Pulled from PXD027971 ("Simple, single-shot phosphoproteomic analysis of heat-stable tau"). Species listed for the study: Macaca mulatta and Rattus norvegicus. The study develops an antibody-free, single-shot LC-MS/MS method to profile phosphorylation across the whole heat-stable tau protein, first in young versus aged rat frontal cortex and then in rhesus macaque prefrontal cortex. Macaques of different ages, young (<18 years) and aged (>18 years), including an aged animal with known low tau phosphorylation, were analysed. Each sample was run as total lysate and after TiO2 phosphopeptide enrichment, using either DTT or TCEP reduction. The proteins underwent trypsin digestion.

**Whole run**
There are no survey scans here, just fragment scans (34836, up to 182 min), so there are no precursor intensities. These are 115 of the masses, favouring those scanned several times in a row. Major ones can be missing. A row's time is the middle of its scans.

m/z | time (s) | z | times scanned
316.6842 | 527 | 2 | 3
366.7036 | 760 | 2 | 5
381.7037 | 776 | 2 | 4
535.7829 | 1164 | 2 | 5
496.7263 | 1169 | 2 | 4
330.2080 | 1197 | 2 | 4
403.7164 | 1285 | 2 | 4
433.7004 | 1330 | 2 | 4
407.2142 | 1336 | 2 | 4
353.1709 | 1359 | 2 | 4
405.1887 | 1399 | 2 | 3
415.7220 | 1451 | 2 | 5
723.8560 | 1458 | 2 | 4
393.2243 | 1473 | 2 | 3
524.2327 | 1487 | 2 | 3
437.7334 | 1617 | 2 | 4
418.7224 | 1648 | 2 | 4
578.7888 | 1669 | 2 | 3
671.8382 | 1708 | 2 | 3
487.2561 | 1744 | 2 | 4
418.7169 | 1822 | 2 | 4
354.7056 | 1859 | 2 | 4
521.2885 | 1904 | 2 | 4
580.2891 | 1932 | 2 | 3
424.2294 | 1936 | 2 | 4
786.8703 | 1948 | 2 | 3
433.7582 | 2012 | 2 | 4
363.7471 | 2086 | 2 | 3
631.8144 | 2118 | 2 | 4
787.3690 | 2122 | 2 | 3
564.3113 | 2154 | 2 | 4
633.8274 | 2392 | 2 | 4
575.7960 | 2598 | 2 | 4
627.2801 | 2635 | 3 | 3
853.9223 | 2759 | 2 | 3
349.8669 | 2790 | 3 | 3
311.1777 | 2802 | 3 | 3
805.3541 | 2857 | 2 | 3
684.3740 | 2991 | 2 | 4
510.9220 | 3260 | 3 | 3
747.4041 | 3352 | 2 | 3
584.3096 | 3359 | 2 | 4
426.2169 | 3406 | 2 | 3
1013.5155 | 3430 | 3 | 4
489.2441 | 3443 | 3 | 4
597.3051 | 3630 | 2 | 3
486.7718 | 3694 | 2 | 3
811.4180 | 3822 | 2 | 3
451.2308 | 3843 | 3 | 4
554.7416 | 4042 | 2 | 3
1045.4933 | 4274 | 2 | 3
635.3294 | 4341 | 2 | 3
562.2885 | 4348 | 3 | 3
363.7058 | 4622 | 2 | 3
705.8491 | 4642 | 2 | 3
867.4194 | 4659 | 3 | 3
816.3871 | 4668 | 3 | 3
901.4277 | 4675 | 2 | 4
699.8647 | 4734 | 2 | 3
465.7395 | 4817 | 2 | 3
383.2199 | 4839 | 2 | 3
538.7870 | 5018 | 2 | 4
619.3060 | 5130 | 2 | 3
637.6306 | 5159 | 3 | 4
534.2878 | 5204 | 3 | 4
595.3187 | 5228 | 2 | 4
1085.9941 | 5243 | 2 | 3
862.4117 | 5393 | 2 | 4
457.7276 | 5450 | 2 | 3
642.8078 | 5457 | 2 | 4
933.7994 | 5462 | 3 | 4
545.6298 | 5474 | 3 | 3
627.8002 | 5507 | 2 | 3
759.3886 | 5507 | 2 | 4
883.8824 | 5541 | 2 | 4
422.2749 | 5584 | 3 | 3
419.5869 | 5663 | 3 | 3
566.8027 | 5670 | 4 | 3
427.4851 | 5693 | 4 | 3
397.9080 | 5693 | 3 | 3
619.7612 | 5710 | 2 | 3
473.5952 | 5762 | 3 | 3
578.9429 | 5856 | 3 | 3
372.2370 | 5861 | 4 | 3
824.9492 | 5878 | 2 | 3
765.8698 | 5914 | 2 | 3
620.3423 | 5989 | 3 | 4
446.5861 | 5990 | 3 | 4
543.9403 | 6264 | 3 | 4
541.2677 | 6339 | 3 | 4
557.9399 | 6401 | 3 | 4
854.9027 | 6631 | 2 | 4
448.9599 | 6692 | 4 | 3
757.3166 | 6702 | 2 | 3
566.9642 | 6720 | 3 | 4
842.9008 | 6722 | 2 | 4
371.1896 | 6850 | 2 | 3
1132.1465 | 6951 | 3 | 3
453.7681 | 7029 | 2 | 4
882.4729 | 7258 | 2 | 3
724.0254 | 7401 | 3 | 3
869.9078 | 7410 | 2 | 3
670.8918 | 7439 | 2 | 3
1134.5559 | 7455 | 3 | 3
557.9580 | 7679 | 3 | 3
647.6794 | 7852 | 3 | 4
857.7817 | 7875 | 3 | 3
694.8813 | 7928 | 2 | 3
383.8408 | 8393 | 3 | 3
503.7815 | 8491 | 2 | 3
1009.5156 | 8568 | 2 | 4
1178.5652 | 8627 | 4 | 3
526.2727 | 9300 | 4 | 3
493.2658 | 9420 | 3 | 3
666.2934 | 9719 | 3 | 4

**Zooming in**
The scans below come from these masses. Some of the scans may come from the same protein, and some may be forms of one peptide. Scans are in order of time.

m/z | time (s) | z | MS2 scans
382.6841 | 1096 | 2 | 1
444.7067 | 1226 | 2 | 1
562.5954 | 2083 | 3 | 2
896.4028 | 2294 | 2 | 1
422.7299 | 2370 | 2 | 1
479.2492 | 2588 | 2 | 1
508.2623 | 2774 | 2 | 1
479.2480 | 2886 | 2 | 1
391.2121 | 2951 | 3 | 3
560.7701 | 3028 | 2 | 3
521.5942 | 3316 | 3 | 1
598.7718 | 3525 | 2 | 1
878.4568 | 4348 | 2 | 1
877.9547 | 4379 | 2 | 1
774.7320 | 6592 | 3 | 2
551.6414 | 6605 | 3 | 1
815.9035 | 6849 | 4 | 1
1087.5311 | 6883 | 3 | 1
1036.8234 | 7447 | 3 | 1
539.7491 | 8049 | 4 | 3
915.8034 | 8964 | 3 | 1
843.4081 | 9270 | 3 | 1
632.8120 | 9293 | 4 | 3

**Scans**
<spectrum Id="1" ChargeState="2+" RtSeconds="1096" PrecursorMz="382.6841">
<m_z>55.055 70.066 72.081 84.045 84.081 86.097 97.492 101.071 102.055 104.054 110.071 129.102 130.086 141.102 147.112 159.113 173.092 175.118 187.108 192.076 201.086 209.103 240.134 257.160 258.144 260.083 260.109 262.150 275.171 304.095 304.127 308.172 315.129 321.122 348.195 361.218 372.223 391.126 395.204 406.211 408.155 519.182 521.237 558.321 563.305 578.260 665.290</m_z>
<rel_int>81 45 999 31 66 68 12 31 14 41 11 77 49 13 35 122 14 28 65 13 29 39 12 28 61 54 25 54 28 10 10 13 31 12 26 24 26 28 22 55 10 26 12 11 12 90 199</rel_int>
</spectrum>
ID: VSGDMQK
Confidence: 99%
Ion assignments:
| m/z | ion |
|---|---|
| 72.081 | V immonium |
| 84.045 | Q-NH3 immonium |
| 84.081 | K-NH3 immonium |
| 101.071 | Q immonium |
| 104.054 | M immonium |
| 129.102 | y1-H2O |
| 130.086 | y1-NH3 |
| 147.112 | y1 |
| 159.113 | a2 |
| 187.108 | b2 |
| 257.160 | y2-H2O |
| 258.144 | y2-NH3 |
| 275.171 | y2 |
| 304.095 | int. GDM |
| 391.126 | int. SGDM |
| 406.211 | y3 |
| 521.237 | y4 |
| 578.260 | y5 |
| 665.290 | y6 |

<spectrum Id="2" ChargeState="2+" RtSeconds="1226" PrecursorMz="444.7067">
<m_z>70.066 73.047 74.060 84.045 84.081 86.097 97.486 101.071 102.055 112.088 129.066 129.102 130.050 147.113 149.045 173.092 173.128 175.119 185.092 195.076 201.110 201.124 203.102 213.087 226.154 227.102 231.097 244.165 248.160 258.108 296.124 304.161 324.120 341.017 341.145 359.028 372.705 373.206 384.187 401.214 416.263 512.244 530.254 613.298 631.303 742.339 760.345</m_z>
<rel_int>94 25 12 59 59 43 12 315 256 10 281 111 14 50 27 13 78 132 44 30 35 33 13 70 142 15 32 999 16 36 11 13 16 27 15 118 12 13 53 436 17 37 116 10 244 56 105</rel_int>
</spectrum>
ID: GAETEPER
Confidence: 99%
Ion assignments:
| m/z | ion |
|---|---|
| 70.066 | P immonium |
| 74.060 | T immonium |
| 84.045 | E-H2O immonium |
| 101.071 | a2 |
| 102.055 | E immonium |
| 112.088 | R-NH3 immonium |
| 129.066 | b2 |
| 175.119 | y1 |
| 203.102 | int. ET-CO |
| 213.087 | int. ET-H2O |
| 227.102 | int. EP |
| 231.097 | int. ET |
| 258.108 | b3 |
| 304.161 | y2 |
| 341.145 | b4-H2O |
| 384.187 | y3-NH3 |
| 401.214 | y3 |
| 512.244 | y4-H2O |
| 530.254 | y4 |
| 613.298 | y5-H2O |
| 631.303 | y5 |
| 742.339 | y6-H2O |
| 760.345 | y6 |

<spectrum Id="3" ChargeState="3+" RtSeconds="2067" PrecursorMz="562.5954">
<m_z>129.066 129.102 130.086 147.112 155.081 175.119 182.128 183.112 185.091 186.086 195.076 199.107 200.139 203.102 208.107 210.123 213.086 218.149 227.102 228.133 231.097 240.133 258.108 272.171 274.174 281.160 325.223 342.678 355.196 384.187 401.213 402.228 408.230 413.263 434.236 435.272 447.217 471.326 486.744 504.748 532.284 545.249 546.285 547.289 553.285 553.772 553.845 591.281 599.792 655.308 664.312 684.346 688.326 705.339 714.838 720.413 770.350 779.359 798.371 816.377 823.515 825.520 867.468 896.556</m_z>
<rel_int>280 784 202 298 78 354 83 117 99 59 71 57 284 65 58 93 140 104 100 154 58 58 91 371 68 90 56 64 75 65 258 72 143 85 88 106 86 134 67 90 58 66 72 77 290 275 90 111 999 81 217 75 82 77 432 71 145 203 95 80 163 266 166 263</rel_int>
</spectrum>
Compared with scan 2, this peptide measures about 797.37 Da heavier. Recurring here: scan 2's b2, b3, y1 and y3.
ID: GAETEPERGAGTEPER
Confidence: 99%
Ion assignments:
| m/z | ion |
|---|---|
| 129.066 | b2 |
| 175.119 | y1 |
| 186.086 | int. GAG |
| 258.108 | b3 |
| 384.187 | y3-NH3 |
| 401.213 | y3 |
| 486.744 | y9 2+ |
| 591.281 | y11-NH3 2+ |
| 599.792 | y11 2+ |
| 655.308 | y12-H2O 2+ |
| 664.312 | y12 2+ |
| 688.326 | y6 |
| 714.838 | y13 2+ |
| 770.350 | y14-H2O 2+ |
| 779.359 | y14 2+ |
| 798.371 | y8-H2O |
| 816.377 | y8 |

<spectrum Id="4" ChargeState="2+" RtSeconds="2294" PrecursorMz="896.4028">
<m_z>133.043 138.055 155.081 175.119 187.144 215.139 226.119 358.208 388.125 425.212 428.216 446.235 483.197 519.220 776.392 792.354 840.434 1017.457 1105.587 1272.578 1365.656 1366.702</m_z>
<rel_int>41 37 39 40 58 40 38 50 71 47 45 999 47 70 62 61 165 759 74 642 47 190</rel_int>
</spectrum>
ID: LTGSC(cam)PGTPQSSGDPSSR picked at isotope +1
Confidence: 90%
Ion assignments:
| m/z | ion |
|---|---|
| 133.043 | C(cam) immonium |
| 155.081 | int. PG |
| 175.119 | y1 |
| 187.144 | a2 |
| 215.139 | b2 |
| 226.119 | int. PQ |
| 446.235 | y4 |
| 519.220 | b5 |
| 792.354 | y8 |
| 1017.457 | y10 |
| 1272.578 | y13 |

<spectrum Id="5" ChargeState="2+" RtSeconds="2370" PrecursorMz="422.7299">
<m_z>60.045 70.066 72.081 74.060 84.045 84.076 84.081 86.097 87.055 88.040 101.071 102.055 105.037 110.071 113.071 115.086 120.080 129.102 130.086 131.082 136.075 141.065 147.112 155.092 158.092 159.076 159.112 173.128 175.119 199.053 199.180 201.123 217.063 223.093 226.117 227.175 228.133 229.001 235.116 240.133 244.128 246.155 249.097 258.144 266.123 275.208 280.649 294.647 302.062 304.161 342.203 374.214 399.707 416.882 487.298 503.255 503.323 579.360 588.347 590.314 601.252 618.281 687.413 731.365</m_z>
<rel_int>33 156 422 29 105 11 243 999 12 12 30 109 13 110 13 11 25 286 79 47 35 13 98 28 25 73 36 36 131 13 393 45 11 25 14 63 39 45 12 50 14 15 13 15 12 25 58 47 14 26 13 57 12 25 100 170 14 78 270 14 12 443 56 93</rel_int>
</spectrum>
ID: LLDAQER
Confidence: 95%
Ion assignments:
| m/z | ion |
|---|---|
| 84.045 | E-H2O immonium |
| 86.097 | L/I immonium |
| 88.040 | D immonium |
| 101.071 | Q immonium |
| 102.055 | E immonium |
| 158.092 | y1-NH3 |
| 175.119 | y1 |
| 199.180 | a2 |
| 227.175 | b2 |
| 304.161 | y2 |
| 342.203 | b3 |
| 503.255 | y4 |
| 601.252 | y5-NH3 |
| 618.281 | y5 |
| 731.365 | y6 |

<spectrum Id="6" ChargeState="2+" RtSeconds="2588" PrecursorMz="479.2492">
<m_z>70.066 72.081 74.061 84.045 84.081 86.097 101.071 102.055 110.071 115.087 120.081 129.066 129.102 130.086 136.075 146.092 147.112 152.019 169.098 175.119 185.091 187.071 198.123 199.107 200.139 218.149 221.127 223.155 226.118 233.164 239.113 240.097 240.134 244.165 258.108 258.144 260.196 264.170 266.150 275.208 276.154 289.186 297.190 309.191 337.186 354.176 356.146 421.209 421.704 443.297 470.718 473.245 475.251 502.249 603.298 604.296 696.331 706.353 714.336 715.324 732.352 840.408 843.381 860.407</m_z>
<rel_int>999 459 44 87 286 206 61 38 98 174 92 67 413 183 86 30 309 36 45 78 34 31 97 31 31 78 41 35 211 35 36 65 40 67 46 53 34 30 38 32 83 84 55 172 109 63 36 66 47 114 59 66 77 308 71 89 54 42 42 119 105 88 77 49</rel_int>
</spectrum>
ID: EKPEETPK
Confidence: 95%
Ion assignments:
| m/z | ion |
|---|---|
| 70.066 | P immonium |
| 74.061 | T immonium |
| 84.045 | E-H2O immonium |
| 84.081 | K-NH3 immonium |
| 102.055 | a1 |
| 129.102 | y1-H2O |
| 130.086 | y1-NH3 |
| 147.112 | y1 |
| 240.134 | b2-H2O |
| 244.165 | y2 |
| 258.144 | b2 |
| 337.186 | b3-H2O |
| 356.146 | int. PEE |
| 603.298 | y5 |
| 714.336 | b6 |

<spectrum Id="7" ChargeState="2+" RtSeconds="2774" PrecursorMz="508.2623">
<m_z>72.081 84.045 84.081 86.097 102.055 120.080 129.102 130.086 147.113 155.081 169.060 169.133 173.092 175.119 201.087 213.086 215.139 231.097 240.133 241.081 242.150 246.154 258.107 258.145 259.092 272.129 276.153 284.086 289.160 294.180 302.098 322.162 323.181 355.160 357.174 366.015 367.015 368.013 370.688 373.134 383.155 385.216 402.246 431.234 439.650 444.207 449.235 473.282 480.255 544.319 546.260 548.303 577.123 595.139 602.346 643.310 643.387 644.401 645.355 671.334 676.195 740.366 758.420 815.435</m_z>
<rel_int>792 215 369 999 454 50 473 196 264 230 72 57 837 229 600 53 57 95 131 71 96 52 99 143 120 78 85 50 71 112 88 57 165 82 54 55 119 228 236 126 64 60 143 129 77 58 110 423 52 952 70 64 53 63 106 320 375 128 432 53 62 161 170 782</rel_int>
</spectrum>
ID: AEGDVAALNR
Confidence: 99%
Ion assignments:
| m/z | ion |
|---|---|
| 72.081 | V immonium |
| 84.045 | E-H2O immonium |
| 86.097 | L/I immonium |
| 102.055 | E immonium |
| 173.092 | a2 |
| 175.119 | y1 |
| 201.087 | b2 |
| 242.150 | int. VAA |
| 258.107 | b3 |
| 284.086 | int. EGD-H2O |
| 289.160 | y2 |
| 302.098 | int. EGD |
| 357.174 | int. DVAA |
| 373.134 | b4 |
| 385.216 | y3-NH3 |
| 402.246 | y3 |
| 473.282 | y4 |
| 544.319 | y5 |
| 643.387 | y6 |
| 758.420 | y7 |
| 815.435 | y8 |

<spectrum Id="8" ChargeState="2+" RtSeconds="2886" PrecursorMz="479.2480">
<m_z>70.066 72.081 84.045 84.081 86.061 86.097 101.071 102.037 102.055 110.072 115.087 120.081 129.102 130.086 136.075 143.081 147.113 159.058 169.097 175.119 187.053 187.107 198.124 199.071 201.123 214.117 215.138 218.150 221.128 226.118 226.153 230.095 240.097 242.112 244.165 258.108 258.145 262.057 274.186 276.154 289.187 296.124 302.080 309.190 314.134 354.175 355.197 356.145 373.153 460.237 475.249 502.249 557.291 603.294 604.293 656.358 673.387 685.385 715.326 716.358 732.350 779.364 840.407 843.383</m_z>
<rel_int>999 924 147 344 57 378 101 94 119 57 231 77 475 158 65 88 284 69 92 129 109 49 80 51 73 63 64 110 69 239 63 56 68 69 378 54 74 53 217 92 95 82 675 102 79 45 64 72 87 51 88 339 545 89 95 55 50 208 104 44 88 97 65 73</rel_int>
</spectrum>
Same precursor as scan 6, but 5 min later. Recurring here: that scan's b2, y1, y2 and y5.
ID: EKPEETPK
Confidence: 85%
Other possibilities: none of these - 15%
Ion assignments:
| m/z | ion |
|---|---|
| 70.066 | P immonium |
| 84.045 | E-H2O immonium |
| 84.081 | K-NH3 immonium |
| 102.055 | a1 |
| 129.102 | y1-H2O |
| 130.086 | y1-NH3 |
| 147.113 | y1 |
| 226.153 | y2-H2O |
| 244.165 | y2 |
| 258.145 | b2 |
| 355.197 | b3 |
| 356.145 | int. PEE |
| 603.294 | y5 |

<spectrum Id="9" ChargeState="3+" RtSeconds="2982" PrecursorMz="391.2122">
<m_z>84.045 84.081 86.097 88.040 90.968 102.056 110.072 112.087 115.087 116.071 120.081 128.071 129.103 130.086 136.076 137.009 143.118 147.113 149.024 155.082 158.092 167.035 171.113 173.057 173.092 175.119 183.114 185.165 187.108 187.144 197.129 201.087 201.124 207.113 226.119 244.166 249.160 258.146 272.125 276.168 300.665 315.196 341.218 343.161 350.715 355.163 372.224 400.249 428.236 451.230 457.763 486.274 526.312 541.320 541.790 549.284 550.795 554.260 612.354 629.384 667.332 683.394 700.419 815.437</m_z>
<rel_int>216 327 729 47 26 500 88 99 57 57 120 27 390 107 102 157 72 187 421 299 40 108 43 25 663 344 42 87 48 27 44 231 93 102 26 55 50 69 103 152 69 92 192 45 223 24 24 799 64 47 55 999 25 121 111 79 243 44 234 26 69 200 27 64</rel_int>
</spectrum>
Against scan 7, this peptide measures about 156.10 Da heavier. The peaks in common include scan 7's b2 and y1. Moved by the same mass: that scan's y4 to 629.384 (y5 here), y5 to 700.419 (y6 here).
ID: AEGDVAALNRR
Confidence: 99%
Ion assignments:
| m/z | ion |
|---|---|
| 84.045 | E-H2O immonium |
| 86.097 | L/I immonium |
| 88.040 | D immonium |
| 102.056 | E immonium |
| 112.087 | R-NH3 immonium |
| 143.118 | int. VA-CO |
| 158.092 | y1-NH3 |
| 171.113 | int. VA |
| 173.057 | int. GD |
| 173.092 | a2 |
| 175.119 | y1 |
| 201.087 | b2 |
| 272.125 | int. GDV |
| 315.196 | y5 2+ |
| 343.161 | int. GDVA |
| 350.715 | y6 2+ |
| 400.249 | y7 2+ |
| 428.236 | y3-NH3 |
| 457.763 | y8 2+ |
| 486.274 | y9 2+ |
| 541.320 | y4-NH3 |
| 541.790 | y10-H2O 2+ |
| 550.795 | y10 2+ |
| 612.354 | y5-NH3 |
| 629.384 | y5 |
| 683.394 | y6-NH3 |
| 700.419 | y6 |

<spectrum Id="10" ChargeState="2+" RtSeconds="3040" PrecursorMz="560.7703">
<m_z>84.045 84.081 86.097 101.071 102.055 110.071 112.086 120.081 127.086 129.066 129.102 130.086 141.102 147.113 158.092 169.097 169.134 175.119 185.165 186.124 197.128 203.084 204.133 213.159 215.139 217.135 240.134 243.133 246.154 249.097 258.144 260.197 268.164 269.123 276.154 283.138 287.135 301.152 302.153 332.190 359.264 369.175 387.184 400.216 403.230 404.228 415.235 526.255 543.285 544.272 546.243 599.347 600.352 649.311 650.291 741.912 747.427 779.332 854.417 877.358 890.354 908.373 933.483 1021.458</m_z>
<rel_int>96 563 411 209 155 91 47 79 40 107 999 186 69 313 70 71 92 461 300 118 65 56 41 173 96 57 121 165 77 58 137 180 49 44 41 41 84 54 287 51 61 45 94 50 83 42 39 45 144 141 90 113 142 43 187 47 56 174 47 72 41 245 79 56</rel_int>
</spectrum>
ID: VLEEGSMEAR
Confidence: 99%
Ion assignments:
| m/z | ion |
|---|---|
| 84.045 | E-H2O immonium |
| 86.097 | L/I immonium |
| 102.055 | E immonium |
| 112.086 | R-NH3 immonium |
| 158.092 | y1-NH3 |
| 175.119 | y1 |
| 185.165 | a2 |
| 213.159 | b2 |
| 246.154 | y2 |
| 650.291 | y6 |
| 779.332 | y7 |
| 890.354 | y8-H2O |
| 908.373 | y8 |
| 1021.458 | y9 |
Probably co-isolated: GKDAFPVAGQK, charge 2, m/z 559.30; its peaks: y1 147.113, b2 186.124, b3 301.152, y3 332.190, y4 403.230, y6 599.347

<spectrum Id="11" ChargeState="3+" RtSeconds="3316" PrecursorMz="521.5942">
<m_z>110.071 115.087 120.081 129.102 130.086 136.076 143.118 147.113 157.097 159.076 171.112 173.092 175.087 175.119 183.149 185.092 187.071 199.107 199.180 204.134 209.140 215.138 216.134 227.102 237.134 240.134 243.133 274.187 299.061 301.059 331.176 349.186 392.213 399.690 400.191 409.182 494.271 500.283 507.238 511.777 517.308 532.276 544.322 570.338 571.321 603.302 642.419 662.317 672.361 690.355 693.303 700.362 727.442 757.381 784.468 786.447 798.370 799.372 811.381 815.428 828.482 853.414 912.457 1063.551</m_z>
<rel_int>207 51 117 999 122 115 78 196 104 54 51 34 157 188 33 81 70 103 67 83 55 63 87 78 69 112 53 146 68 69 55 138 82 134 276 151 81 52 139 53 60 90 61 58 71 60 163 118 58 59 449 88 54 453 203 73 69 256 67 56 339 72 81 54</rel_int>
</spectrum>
ID: LRETAEGLGEDSTGK
Confidence: 99%
Ion assignments:
| m/z | ion |
|---|---|
| 129.102 | y1-H2O |
| 130.086 | y1-NH3 |
| 147.113 | y1 |
| 204.134 | y2 |
| 392.213 | y4 |
| 500.283 | b4 |
| 507.238 | y5 |
| 571.321 | b5 |
| 672.361 | a6 |
| 693.303 | y7 |
| 700.362 | b6 |
| 757.381 | b7 |

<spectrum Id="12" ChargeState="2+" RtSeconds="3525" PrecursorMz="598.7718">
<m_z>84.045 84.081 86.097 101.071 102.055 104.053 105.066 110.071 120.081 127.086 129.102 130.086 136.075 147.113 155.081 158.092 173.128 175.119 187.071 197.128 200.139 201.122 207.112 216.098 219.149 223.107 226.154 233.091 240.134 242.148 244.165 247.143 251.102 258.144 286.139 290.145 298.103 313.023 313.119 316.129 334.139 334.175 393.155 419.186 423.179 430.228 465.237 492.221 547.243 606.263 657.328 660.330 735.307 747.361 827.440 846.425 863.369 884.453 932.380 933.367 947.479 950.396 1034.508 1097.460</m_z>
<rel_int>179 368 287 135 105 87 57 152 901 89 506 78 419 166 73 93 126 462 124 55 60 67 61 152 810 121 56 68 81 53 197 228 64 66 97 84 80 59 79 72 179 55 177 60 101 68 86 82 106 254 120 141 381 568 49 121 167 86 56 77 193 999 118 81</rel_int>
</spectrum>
ID: VFSQENVCDR
Confidence: 99%
Ion assignments:
| m/z | ion |
|---|---|
| 84.045 | E-H2O immonium |
| 101.071 | Q immonium |
| 102.055 | E immonium |
| 120.081 | F immonium |
| 158.092 | y1-NH3 |
| 175.119 | y1 |
| 216.098 | int. SQ |
| 219.149 | a2 |
| 247.143 | b2 |
| 290.145 | y2 |
| 334.175 | b3 |
| 393.155 | y3 |
| 423.179 | y7-H2O 2+ |
| 492.221 | y4 |
| 606.263 | y5 |
| 735.307 | y6 |
| 863.369 | y7 |
| 932.380 | y8-H2O |
| 933.367 | y8-NH3 |
| 950.396 | y8 |
| 1097.460 | y9 |

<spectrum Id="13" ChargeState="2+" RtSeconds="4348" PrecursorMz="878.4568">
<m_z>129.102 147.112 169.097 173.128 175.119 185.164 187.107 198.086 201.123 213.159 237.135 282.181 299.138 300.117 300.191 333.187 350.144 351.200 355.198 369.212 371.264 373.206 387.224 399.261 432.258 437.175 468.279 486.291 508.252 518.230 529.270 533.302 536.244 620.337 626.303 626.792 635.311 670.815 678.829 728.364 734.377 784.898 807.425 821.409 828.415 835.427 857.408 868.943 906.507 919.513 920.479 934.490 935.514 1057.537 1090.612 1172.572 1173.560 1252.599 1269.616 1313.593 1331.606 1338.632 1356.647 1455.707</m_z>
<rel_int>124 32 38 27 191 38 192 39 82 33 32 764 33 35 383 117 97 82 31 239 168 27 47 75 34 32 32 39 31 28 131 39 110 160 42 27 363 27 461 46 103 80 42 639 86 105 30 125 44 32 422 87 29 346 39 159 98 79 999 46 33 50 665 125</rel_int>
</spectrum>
ID: VSLVSPDHVSNSTVSAR picked at isotope +1
Confidence: 99%
Ion assignments:
| m/z | ion |
|---|---|
| 169.097 | b2-H2O |
| 173.128 | int. SL-CO |
| 175.119 | y1 |
| 185.164 | int. LV-CO |
| 187.107 | b2 |
| 201.123 | int. SL |
| 213.159 | int. LV |
| 237.135 | int. HV |
| 282.181 | b3-H2O |
| 300.117 | int. SPD |
| 300.191 | b3 |
| 333.187 | y3 |
| 350.144 | int. PDH |
| 371.264 | a4 |
| 387.224 | int. SLVS |
| 399.261 | b4 |
| 432.258 | y4 |
| 437.175 | int. SPDH |
| 468.279 | b5-H2O |
| 486.291 | b5 |
| 529.270 | y10 2+ |
| 533.302 | y5 |
| 536.244 | int. PDHVS |
| 620.337 | y6 |
| 626.303 | y12-H2O 2+ |
| 626.792 | y12-NH3 2+ |
| 635.311 | y12 2+ |
| 678.829 | y13 2+ |
| 728.364 | y14 2+ |
| 734.377 | y7 |
| 784.898 | y15 2+ |
| 821.409 | y8 |
| 828.415 | y16 2+ |
| 835.427 | b8 |
| 868.943 | precursor-H2O 2+ |
| 906.507 | a9 |
| 920.479 | y9 |
| 934.490 | b9 |
| 1057.537 | y10 |
| 1172.572 | y11 |
| 1252.599 | y12-NH3 |
| 1269.616 | y12 |
| 1338.632 | y13-H2O |
| 1356.647 | y13 |
| 1455.707 | y14 |

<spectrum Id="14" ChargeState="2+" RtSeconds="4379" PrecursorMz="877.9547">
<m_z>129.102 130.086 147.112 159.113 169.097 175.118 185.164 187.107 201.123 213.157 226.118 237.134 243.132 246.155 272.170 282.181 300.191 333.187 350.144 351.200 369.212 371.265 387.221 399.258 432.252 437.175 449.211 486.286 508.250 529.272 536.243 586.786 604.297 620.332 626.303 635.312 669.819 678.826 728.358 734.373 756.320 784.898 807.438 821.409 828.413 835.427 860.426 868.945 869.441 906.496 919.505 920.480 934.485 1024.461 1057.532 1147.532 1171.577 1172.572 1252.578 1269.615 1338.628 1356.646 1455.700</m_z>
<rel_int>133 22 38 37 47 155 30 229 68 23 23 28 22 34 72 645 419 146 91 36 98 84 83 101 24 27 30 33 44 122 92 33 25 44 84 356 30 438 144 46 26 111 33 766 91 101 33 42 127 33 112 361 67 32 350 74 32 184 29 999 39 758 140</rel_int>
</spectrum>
ID: VSLVSPDHVSNSTVSAR
Confidence: 99%
Ion assignments:
| m/z | ion |
|---|---|
| 159.113 | a2 |
| 169.097 | b2-H2O |
| 175.118 | y1 |
| 185.164 | int. LV-CO |
| 187.107 | b2 |
| 201.123 | int. SL |
| 213.157 | int. LV |
| 237.134 | int. HV |
| 246.155 | y2 |
| 282.181 | b3-H2O |
| 300.191 | b3 |
| 333.187 | y3 |
| 350.144 | int. PDH |
| 371.265 | a4 |
| 387.221 | int. SLVS |
| 399.258 | b4 |
| 432.252 | y4 |
| 437.175 | int. SPDH |
| 449.211 | int. PDHV |
| 486.286 | b5 |
| 529.272 | y10 2+ |
| 536.243 | int. PDHVS |
| 586.786 | y11 2+ |
| 620.332 | y6 |
| 626.303 | y12-H2O 2+ |
| 635.312 | y12 2+ |
| 669.819 | y13-H2O 2+ |
| 678.826 | y13 2+ |
| 728.358 | y14 2+ |
| 734.373 | y7 |
| 784.898 | y15 2+ |
| 807.438 | a8 |
| 821.409 | y8 |
| 828.413 | y16 2+ |
| 835.427 | b8 |
| 868.945 | precursor-H2O 2+ |
| 869.441 | precursor-NH3 2+ |
| 906.496 | a9 |
| 920.480 | y9 |
| 934.485 | b9 |
| 1057.532 | y10 |
| 1172.572 | y11 |
| 1252.578 | y12-NH3 |
| 1269.615 | y12 |
| 1338.628 | y13-H2O |
| 1356.646 | y13 |
| 1455.700 | y14 |

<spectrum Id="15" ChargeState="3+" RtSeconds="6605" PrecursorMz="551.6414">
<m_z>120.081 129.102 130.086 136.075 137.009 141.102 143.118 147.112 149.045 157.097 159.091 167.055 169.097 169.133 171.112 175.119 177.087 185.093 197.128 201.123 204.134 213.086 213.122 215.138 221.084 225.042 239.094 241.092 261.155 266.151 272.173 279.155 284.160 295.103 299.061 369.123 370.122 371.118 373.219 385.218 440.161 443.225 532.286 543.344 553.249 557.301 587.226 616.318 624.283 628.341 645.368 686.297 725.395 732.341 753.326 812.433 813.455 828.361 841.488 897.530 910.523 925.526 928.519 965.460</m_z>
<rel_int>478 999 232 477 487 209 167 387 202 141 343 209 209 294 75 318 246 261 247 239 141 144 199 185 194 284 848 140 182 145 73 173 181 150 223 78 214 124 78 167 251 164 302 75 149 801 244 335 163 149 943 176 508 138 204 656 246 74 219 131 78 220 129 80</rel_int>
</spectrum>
ID: RIDFIPVSPAPSPTR
Confidence: 99%
Ion assignments:
| m/z | ion |
|---|---|
| 120.081 | F immonium |
| 175.119 | y1 |
| 266.151 | int. PAP |
| 279.155 | y5 2+ |
| 284.160 | int. PVS |
| 373.219 | y3 |
| 385.218 | b3 |
| 443.225 | y4-NH3 |
| 532.286 | b4 |
| 557.301 | y5 |
| 628.341 | y6 |
| 645.368 | b5 |
| 725.395 | y7 |
| 812.433 | y8 |
| 841.488 | b7 |
| 910.523 | b8-H2O |
| 928.519 | b8 |

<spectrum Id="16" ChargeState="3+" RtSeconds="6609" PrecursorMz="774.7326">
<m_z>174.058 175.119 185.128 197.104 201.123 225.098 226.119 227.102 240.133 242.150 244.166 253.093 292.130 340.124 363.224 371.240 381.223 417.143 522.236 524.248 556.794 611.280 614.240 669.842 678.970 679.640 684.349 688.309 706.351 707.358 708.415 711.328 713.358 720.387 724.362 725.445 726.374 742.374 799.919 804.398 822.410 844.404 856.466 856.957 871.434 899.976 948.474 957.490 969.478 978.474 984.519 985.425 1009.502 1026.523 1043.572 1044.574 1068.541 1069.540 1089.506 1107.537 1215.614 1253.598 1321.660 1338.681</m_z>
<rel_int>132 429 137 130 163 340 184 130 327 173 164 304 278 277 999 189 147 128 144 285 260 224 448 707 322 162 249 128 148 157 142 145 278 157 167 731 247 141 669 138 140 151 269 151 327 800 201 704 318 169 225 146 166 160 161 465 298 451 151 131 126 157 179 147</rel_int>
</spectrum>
ID: ALSHDSIFIPESGQDPTRPVR
Confidence: 99%
Ion assignments:
| m/z | ion |
|---|---|
| 175.119 | y1 |
| 185.128 | b2 |
| 197.104 | int. SH-CO |
| 201.123 | int. LS |
| 225.098 | int. SH |
| 227.102 | int. PE |
| 244.166 | a3 |
| 253.093 | int. HD |
| 340.124 | int. SHD |
| 363.224 | y6 2+ |
| 371.240 | y3 |
| 524.248 | b5 |
| 556.794 | y10 2+ |
| 611.280 | b6 |
| 614.240 | int. PESGQD |
| 669.842 | y12 2+ |
| 684.349 | y18 3+ |
| 706.351 | b7-H2O |
| 708.415 | y6-NH3 |
| 713.358 | y19 3+ |
| 724.362 | b7 |
| 725.445 | y6 |
| 799.919 | y14 2+ |
| 856.466 | y15 2+ |
| 871.434 | b8 |
| 899.976 | y16 2+ |
| 957.490 | y17 2+ |
| 984.519 | b9 |
| 1069.540 | y19 2+ |
| 1321.660 | y12-NH3 |
| 1338.681 | y12 |

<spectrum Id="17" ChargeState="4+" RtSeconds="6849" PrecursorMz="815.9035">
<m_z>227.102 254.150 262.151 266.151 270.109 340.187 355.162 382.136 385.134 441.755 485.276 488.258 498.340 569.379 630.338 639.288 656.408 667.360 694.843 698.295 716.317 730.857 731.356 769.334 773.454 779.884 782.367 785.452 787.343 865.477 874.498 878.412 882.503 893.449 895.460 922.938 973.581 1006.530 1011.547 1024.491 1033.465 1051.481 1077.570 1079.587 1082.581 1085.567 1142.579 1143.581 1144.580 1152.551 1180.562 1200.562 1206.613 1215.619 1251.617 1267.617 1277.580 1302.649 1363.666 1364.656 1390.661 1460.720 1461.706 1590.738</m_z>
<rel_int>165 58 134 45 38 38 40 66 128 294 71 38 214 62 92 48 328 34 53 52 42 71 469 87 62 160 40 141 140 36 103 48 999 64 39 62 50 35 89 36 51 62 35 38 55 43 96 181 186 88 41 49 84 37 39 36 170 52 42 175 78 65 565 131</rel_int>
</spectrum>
ID: ASLEEEGAPGDDPSGRPATPELAEPESAPILR picked at isotope +2
Confidence: 90%
Ion assignments:
| m/z | ion |
|---|---|
| 254.150 | b3-H2O |
| 270.109 | int. PGD |
| 340.187 | int. PEL |
| 355.162 | int. EGAP |
| 385.134 | int. PGDD |
| 441.755 | y8 2+ |
| 498.340 | y4 |
| 569.379 | y5 |
| 656.408 | y6 |
| 698.295 | b7-H2O |
| 769.334 | b8-H2O |
| 785.452 | y7 |
| 787.343 | b8 |
| 865.477 | y8-NH3 |
| 882.503 | y8 |
| 1011.547 | y9 |
| 1082.581 | y10 |

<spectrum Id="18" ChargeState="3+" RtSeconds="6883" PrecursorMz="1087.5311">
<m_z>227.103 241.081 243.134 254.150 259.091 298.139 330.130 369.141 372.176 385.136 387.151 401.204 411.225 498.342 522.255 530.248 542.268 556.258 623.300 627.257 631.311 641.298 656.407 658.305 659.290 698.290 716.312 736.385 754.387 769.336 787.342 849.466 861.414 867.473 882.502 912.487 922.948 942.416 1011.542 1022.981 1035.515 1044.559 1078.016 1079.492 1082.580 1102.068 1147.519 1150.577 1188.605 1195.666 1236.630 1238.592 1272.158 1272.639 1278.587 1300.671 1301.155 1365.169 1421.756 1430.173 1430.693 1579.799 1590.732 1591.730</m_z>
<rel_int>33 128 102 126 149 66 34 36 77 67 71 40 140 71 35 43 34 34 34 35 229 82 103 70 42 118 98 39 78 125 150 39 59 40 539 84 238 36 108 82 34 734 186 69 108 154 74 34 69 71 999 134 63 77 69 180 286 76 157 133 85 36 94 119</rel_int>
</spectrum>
ID: ASLEEEGAPGDDPSGRPATPELAEPESAPILR picked at isotope +2
Confidence: 90%
Ion assignments:
| m/z | ion |
|---|---|
| 227.103 | int. PE |
| 241.081 | int. EE-H2O |
| 243.134 | int. LE |
| 254.150 | b3-H2O |
| 259.091 | int. EE |
| 298.139 | int. AEP |
| 372.176 | int. LEE |
| 385.136 | int. PGDD |
| 387.151 | int. EEGA |
| 401.204 | b4 |
| 411.225 | int. PELA |
| 498.342 | y4 |
| 530.248 | b5 |
| 656.407 | y6 |
| 659.290 | b6 |
| 698.290 | b7-H2O |
| 716.312 | b7 |
| 769.336 | b8-H2O |
| 787.342 | b8 |
| 882.502 | y8 |
| 1011.542 | y9 |
| 1044.559 | y20 2+ |
| 1082.580 | y10 |
| 1102.068 | y21 2+ |
| 1150.577 | y22-H2O 2+ |
| 1195.666 | y11 |
| 1236.630 | y24 2+ |
| 1272.158 | y25 2+ |
| 1300.671 | y26 2+ |
| 1365.169 | y27 2+ |
| 1421.756 | y13 |

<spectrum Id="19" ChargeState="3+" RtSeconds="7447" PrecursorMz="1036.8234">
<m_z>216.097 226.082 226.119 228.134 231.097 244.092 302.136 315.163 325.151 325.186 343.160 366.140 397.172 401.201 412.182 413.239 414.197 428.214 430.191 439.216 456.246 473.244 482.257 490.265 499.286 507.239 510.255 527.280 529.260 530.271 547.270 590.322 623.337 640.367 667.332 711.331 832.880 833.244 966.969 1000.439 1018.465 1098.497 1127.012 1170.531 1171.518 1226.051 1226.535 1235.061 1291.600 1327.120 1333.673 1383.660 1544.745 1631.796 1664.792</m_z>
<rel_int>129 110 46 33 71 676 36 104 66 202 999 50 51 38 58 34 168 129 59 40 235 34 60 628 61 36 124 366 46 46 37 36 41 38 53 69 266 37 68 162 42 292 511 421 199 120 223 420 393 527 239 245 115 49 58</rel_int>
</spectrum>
ID: NEVIAIESGPVGYDSEDELEESRGTLGSR
Confidence: 90%
Ion assignments:
| m/z | ion |
|---|---|
| 216.097 | a2 |
| 226.082 | b2-H2O |
| 244.092 | b2 |
| 315.163 | a3 |
| 325.151 | b3-H2O |
| 343.160 | b3 |
| 401.201 | int. AIES |
| 413.239 | int. EVIA |
| 439.216 | b4-NH3 |
| 456.246 | b4 |
| 473.244 | y9-NH3 2+ |
| 499.286 | a5 |
| 510.255 | b5-NH3 |
| 527.280 | b5 |
| 590.322 | y6 |
| 623.337 | b6-NH3 |
| 640.367 | b6 |
| 667.332 | y12 2+ |
| 832.880 | y15 2+ |
| 1000.439 | y18 2+ |
| 1098.497 | y20 2+ |
| 1127.012 | y21 2+ |
| 1170.531 | y22 2+ |
| 1226.051 | y23-H2O 2+ |
| 1226.535 | y23-NH3 2+ |
| 1235.061 | y23 2+ |
| 1291.600 | y24 2+ |
| 1327.120 | y25 2+ |
| 1333.673 | y12 |
| 1383.660 | y26 2+ |
| 1664.792 | y15 |

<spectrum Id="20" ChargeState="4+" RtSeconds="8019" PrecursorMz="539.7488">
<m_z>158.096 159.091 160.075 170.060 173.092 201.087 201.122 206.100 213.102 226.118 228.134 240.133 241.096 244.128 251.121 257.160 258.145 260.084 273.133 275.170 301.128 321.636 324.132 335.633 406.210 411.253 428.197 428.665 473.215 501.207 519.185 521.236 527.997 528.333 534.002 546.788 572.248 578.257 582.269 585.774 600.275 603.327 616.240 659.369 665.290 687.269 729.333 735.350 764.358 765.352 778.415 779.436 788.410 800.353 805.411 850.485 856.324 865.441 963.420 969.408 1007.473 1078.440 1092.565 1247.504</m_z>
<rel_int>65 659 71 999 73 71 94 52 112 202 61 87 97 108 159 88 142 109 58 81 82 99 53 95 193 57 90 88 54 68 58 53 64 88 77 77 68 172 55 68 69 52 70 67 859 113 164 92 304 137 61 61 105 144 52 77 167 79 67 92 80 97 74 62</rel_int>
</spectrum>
Relative to scan 1, the neutral mass is about 1391.61 Da heavier. The peaks in common include that scan's y2, y3, y4, y5 and y6.
ID: WAEYHADIYDKVSGDMQK
Confidence: 99%
Ion assignments:
| m/z | ion |
|---|---|
| 159.091 | W immonium |
| 226.118 | int. VSG-H2O |
| 244.128 | int. VSG |
| 257.160 | y2-H2O |
| 258.145 | y2-NH3 |
| 260.084 | int. SGD |
| 275.170 | y2 |
| 324.132 | int. HAD |
| 406.210 | y3 |
| 501.207 | int. AEYH |
| 521.236 | y4 |
| 578.257 | y5 |
| 585.774 | y10 2+ |
| 665.290 | y6 |
| 735.350 | y13 2+ |
| 764.358 | y7 |
| 1007.473 | y9 |

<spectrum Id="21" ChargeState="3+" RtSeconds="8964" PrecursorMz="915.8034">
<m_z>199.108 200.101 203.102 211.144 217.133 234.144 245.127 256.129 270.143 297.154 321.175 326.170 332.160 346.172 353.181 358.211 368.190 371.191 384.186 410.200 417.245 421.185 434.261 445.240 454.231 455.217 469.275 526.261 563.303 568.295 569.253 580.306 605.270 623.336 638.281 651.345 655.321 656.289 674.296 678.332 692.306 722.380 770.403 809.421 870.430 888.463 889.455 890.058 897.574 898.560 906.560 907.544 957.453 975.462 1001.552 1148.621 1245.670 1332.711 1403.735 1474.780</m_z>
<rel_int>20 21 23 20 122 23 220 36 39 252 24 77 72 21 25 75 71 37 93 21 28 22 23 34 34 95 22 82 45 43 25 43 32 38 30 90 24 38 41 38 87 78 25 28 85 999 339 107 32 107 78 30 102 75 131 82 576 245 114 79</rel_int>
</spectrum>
ID: VSTTTDSPVSPAQAASPFIPLDELSSK
Confidence: 99%
Ion assignments:
| m/z | ion |
|---|---|
| 200.101 | int. AQ |
| 203.102 | int. TT |
| 211.144 | int. IP |
| 217.133 | int. PF-CO |
| 234.144 | y2 |
| 245.127 | int. PF |
| 256.129 | int. SPA |
| 270.143 | b3-H2O |
| 297.154 | int. PAQ |
| 321.175 | y3 |
| 326.170 | int. PLD |
| 332.160 | int. SPF |
| 358.211 | int. PFI |
| 368.190 | int. PAQA |
| 371.191 | b4-H2O |
| 384.186 | int. SPAQ |
| 434.261 | y4 |
| 526.261 | int. PAQAAS |
| 563.303 | y5 |
| 568.295 | int. PLDEL |
| 580.306 | int. PVSPAQ |
| 605.270 | b6 |
| 623.336 | y11 2+ |
| 674.296 | b7-H2O |
| 678.332 | y6 |
| 692.306 | b7 |
| 870.430 | b9-H2O |
| 888.463 | y8 |
| 957.453 | b10-H2O |
| 975.462 | b10 |
| 1001.552 | y9 |
| 1148.621 | y10 |
| 1245.670 | y11 |
| 1332.711 | y12 |
| 1403.735 | y13 |
| 1474.780 | y14 |

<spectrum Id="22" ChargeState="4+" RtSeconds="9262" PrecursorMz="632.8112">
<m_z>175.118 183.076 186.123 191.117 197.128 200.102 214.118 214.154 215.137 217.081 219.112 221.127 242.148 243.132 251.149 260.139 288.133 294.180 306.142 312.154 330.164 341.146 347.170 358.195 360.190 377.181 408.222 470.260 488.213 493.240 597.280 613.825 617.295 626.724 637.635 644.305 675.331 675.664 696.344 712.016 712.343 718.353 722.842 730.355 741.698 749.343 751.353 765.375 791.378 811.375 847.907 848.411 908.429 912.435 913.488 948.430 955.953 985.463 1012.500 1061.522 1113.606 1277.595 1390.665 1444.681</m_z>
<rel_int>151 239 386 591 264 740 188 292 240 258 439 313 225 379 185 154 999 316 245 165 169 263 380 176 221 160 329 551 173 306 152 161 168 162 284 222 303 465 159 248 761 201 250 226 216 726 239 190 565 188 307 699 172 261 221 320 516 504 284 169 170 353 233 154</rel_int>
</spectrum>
ID: GTFAALSELHC(cam)DKLHVDPENFK
Confidence: 90%
Ion assignments:
| m/z | ion |
|---|---|
| 288.133 | b3-H2O |
| 294.180 | y2 |
| 306.142 | b3 |
| 312.154 | int. VDP |
| 330.164 | int. LSE |
| 341.146 | int. PEN |
| 377.181 | b4 |
| 408.222 | y3 |
| 488.213 | int. PENF |
| 493.240 | y8 2+ |
| 613.825 | y10 2+ |
| 617.295 | y5-NH3 |
| 741.698 | y19 3+ |
| 749.343 | y6 |
| 751.353 | y12 2+ |
| 811.375 | y13-NH3 2+ |
| 848.411 | y7 |
| 985.463 | y8 |

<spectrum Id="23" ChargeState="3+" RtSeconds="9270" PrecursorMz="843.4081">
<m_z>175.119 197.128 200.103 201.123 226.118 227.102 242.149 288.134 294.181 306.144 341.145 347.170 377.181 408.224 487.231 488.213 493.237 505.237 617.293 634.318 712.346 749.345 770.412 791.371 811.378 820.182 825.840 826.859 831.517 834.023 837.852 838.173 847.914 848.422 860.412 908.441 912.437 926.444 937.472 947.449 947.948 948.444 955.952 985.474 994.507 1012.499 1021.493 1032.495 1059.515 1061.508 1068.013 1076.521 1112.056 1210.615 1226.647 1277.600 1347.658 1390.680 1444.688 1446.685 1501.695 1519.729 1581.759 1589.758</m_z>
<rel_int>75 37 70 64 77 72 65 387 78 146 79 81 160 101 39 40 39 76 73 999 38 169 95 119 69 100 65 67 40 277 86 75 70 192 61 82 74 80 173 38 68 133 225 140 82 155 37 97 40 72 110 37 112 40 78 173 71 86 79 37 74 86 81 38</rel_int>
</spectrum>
The same neutral mass as scan 22, in a different charge state and at about the same time. Recurring here: scan 22's b3, b4, y2, y3, y6, y7, y8 and y8 2+.
ID: GTFAALSELHC(cam)DKLHVDPENFK
Confidence: 90%
Ion assignments:
| m/z | ion |
|---|---|
| 201.123 | int. LS |
| 227.102 | int. PE |
| 288.134 | b3-H2O |
| 294.181 | y2 |
| 306.144 | b3 |
| 341.145 | int. PEN |
| 377.181 | b4 |
| 408.224 | y3 |
| 488.213 | int. PENF |
| 493.237 | y8 2+ |
| 617.293 | y5-NH3 |
| 634.318 | y5 |
| 749.345 | y6 |
| 811.378 | y13-NH3 2+ |
| 848.422 | y7 |
| 947.948 | b17 2+ |
| 948.444 | b17 2+ iso1 |
| 985.474 | y8 |
| 1032.495 | y17-NH3 2+ |
| 1068.013 | y18-NH3 2+ |
| 1076.521 | y18 2+ |
| 1112.056 | y19 2+ |
| 1226.647 | y10 |
| 1501.695 | y12 |

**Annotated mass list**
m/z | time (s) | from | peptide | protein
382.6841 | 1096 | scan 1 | VSGDMQK | PHPT1
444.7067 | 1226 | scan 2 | GAETEPER | CRACDL
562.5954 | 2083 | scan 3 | GAETEPERGAGTEPER | CRACDL
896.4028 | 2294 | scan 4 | LTGSC(cam)PGTPQSSGDPSSR picked at isotope +1 | CABP1
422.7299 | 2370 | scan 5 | LLDAQER | SYNGAP1
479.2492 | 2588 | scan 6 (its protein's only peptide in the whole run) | EKPEETPK | Telomere-associated protein RIF1 (G7N826) (rests on one peptide)
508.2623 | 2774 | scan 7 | AEGDVAALNR | TPM4
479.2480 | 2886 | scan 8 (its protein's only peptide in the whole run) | EKPEETPK | Telomere-associated protein RIF1 (G7N826) (rests on one peptide)
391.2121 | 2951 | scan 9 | AEGDVAALNRR | TPM4
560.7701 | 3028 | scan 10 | VLEEGSMEAR | CCDC124
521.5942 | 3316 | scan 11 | LRETAEGLGEDSTGK | CRACDL
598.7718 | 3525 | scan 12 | VFSQENVCDR | CRACDL
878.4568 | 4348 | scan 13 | VSLVSPDHVSNSTVSAR picked at isotope +1 | a variant or close relative of CRACDL
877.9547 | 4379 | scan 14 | VSLVSPDHVSNSTVSAR | a variant or close relative of CRACDL
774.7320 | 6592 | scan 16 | ALSHDSIFIPESGQDPTRPVR | CRACDL
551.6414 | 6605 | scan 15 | RIDFIPVSPAPSPTR | FAM122A
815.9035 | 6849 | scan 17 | ASLEEEGAPGDDPSGRPATPELAEPESAPILR picked at isotope +2 | CRACDL
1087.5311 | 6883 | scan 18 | ASLEEEGAPGDDPSGRPATPELAEPESAPILR picked at isotope +2 | CRACDL
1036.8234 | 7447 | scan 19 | NEVIAIESGPVGYDSEDELEESRGTLGSR | CRACDL
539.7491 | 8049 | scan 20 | WAEYHADIYDKVSGDMQK | PHPT1
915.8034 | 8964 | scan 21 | VSTTTDSPVSPAQAASPFIPLDELSSK | FAM122A
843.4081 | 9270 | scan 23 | GTFAALSELHC(cam)DKLHVDPENFK | HBB of Bos taurus (or a close relative), a contaminant
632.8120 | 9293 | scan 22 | GTFAALSELHC(cam)DKLHVDPENFK | HBB of Bos taurus (or a close relative), a contaminant

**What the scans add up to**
- Scans 1 and 20: 2 peptides of 14 kDa phosphohistidine phosphatase (PHPT1, H9ER03). These scans cover residues 49-66 of its 125 residues.
- Scans 2, 3, 11, 12, 13, 14, 16, 17, 18 and 19: 8 peptides of CRACD like (CRACDL, A0A1D5Q703) or of its close relatives.
- Scans 7 and 9: 2 peptides of Tropomyosin 4 (TPM4, I0FUR1). These scans cover residues 81-91 of its 284 residues.
- Scans 15 and 21: 2 peptides of Protein FAM122A (FAM122A, F7F9H1). These scans cover residues 136-150 and 261-287 of its 287 residues.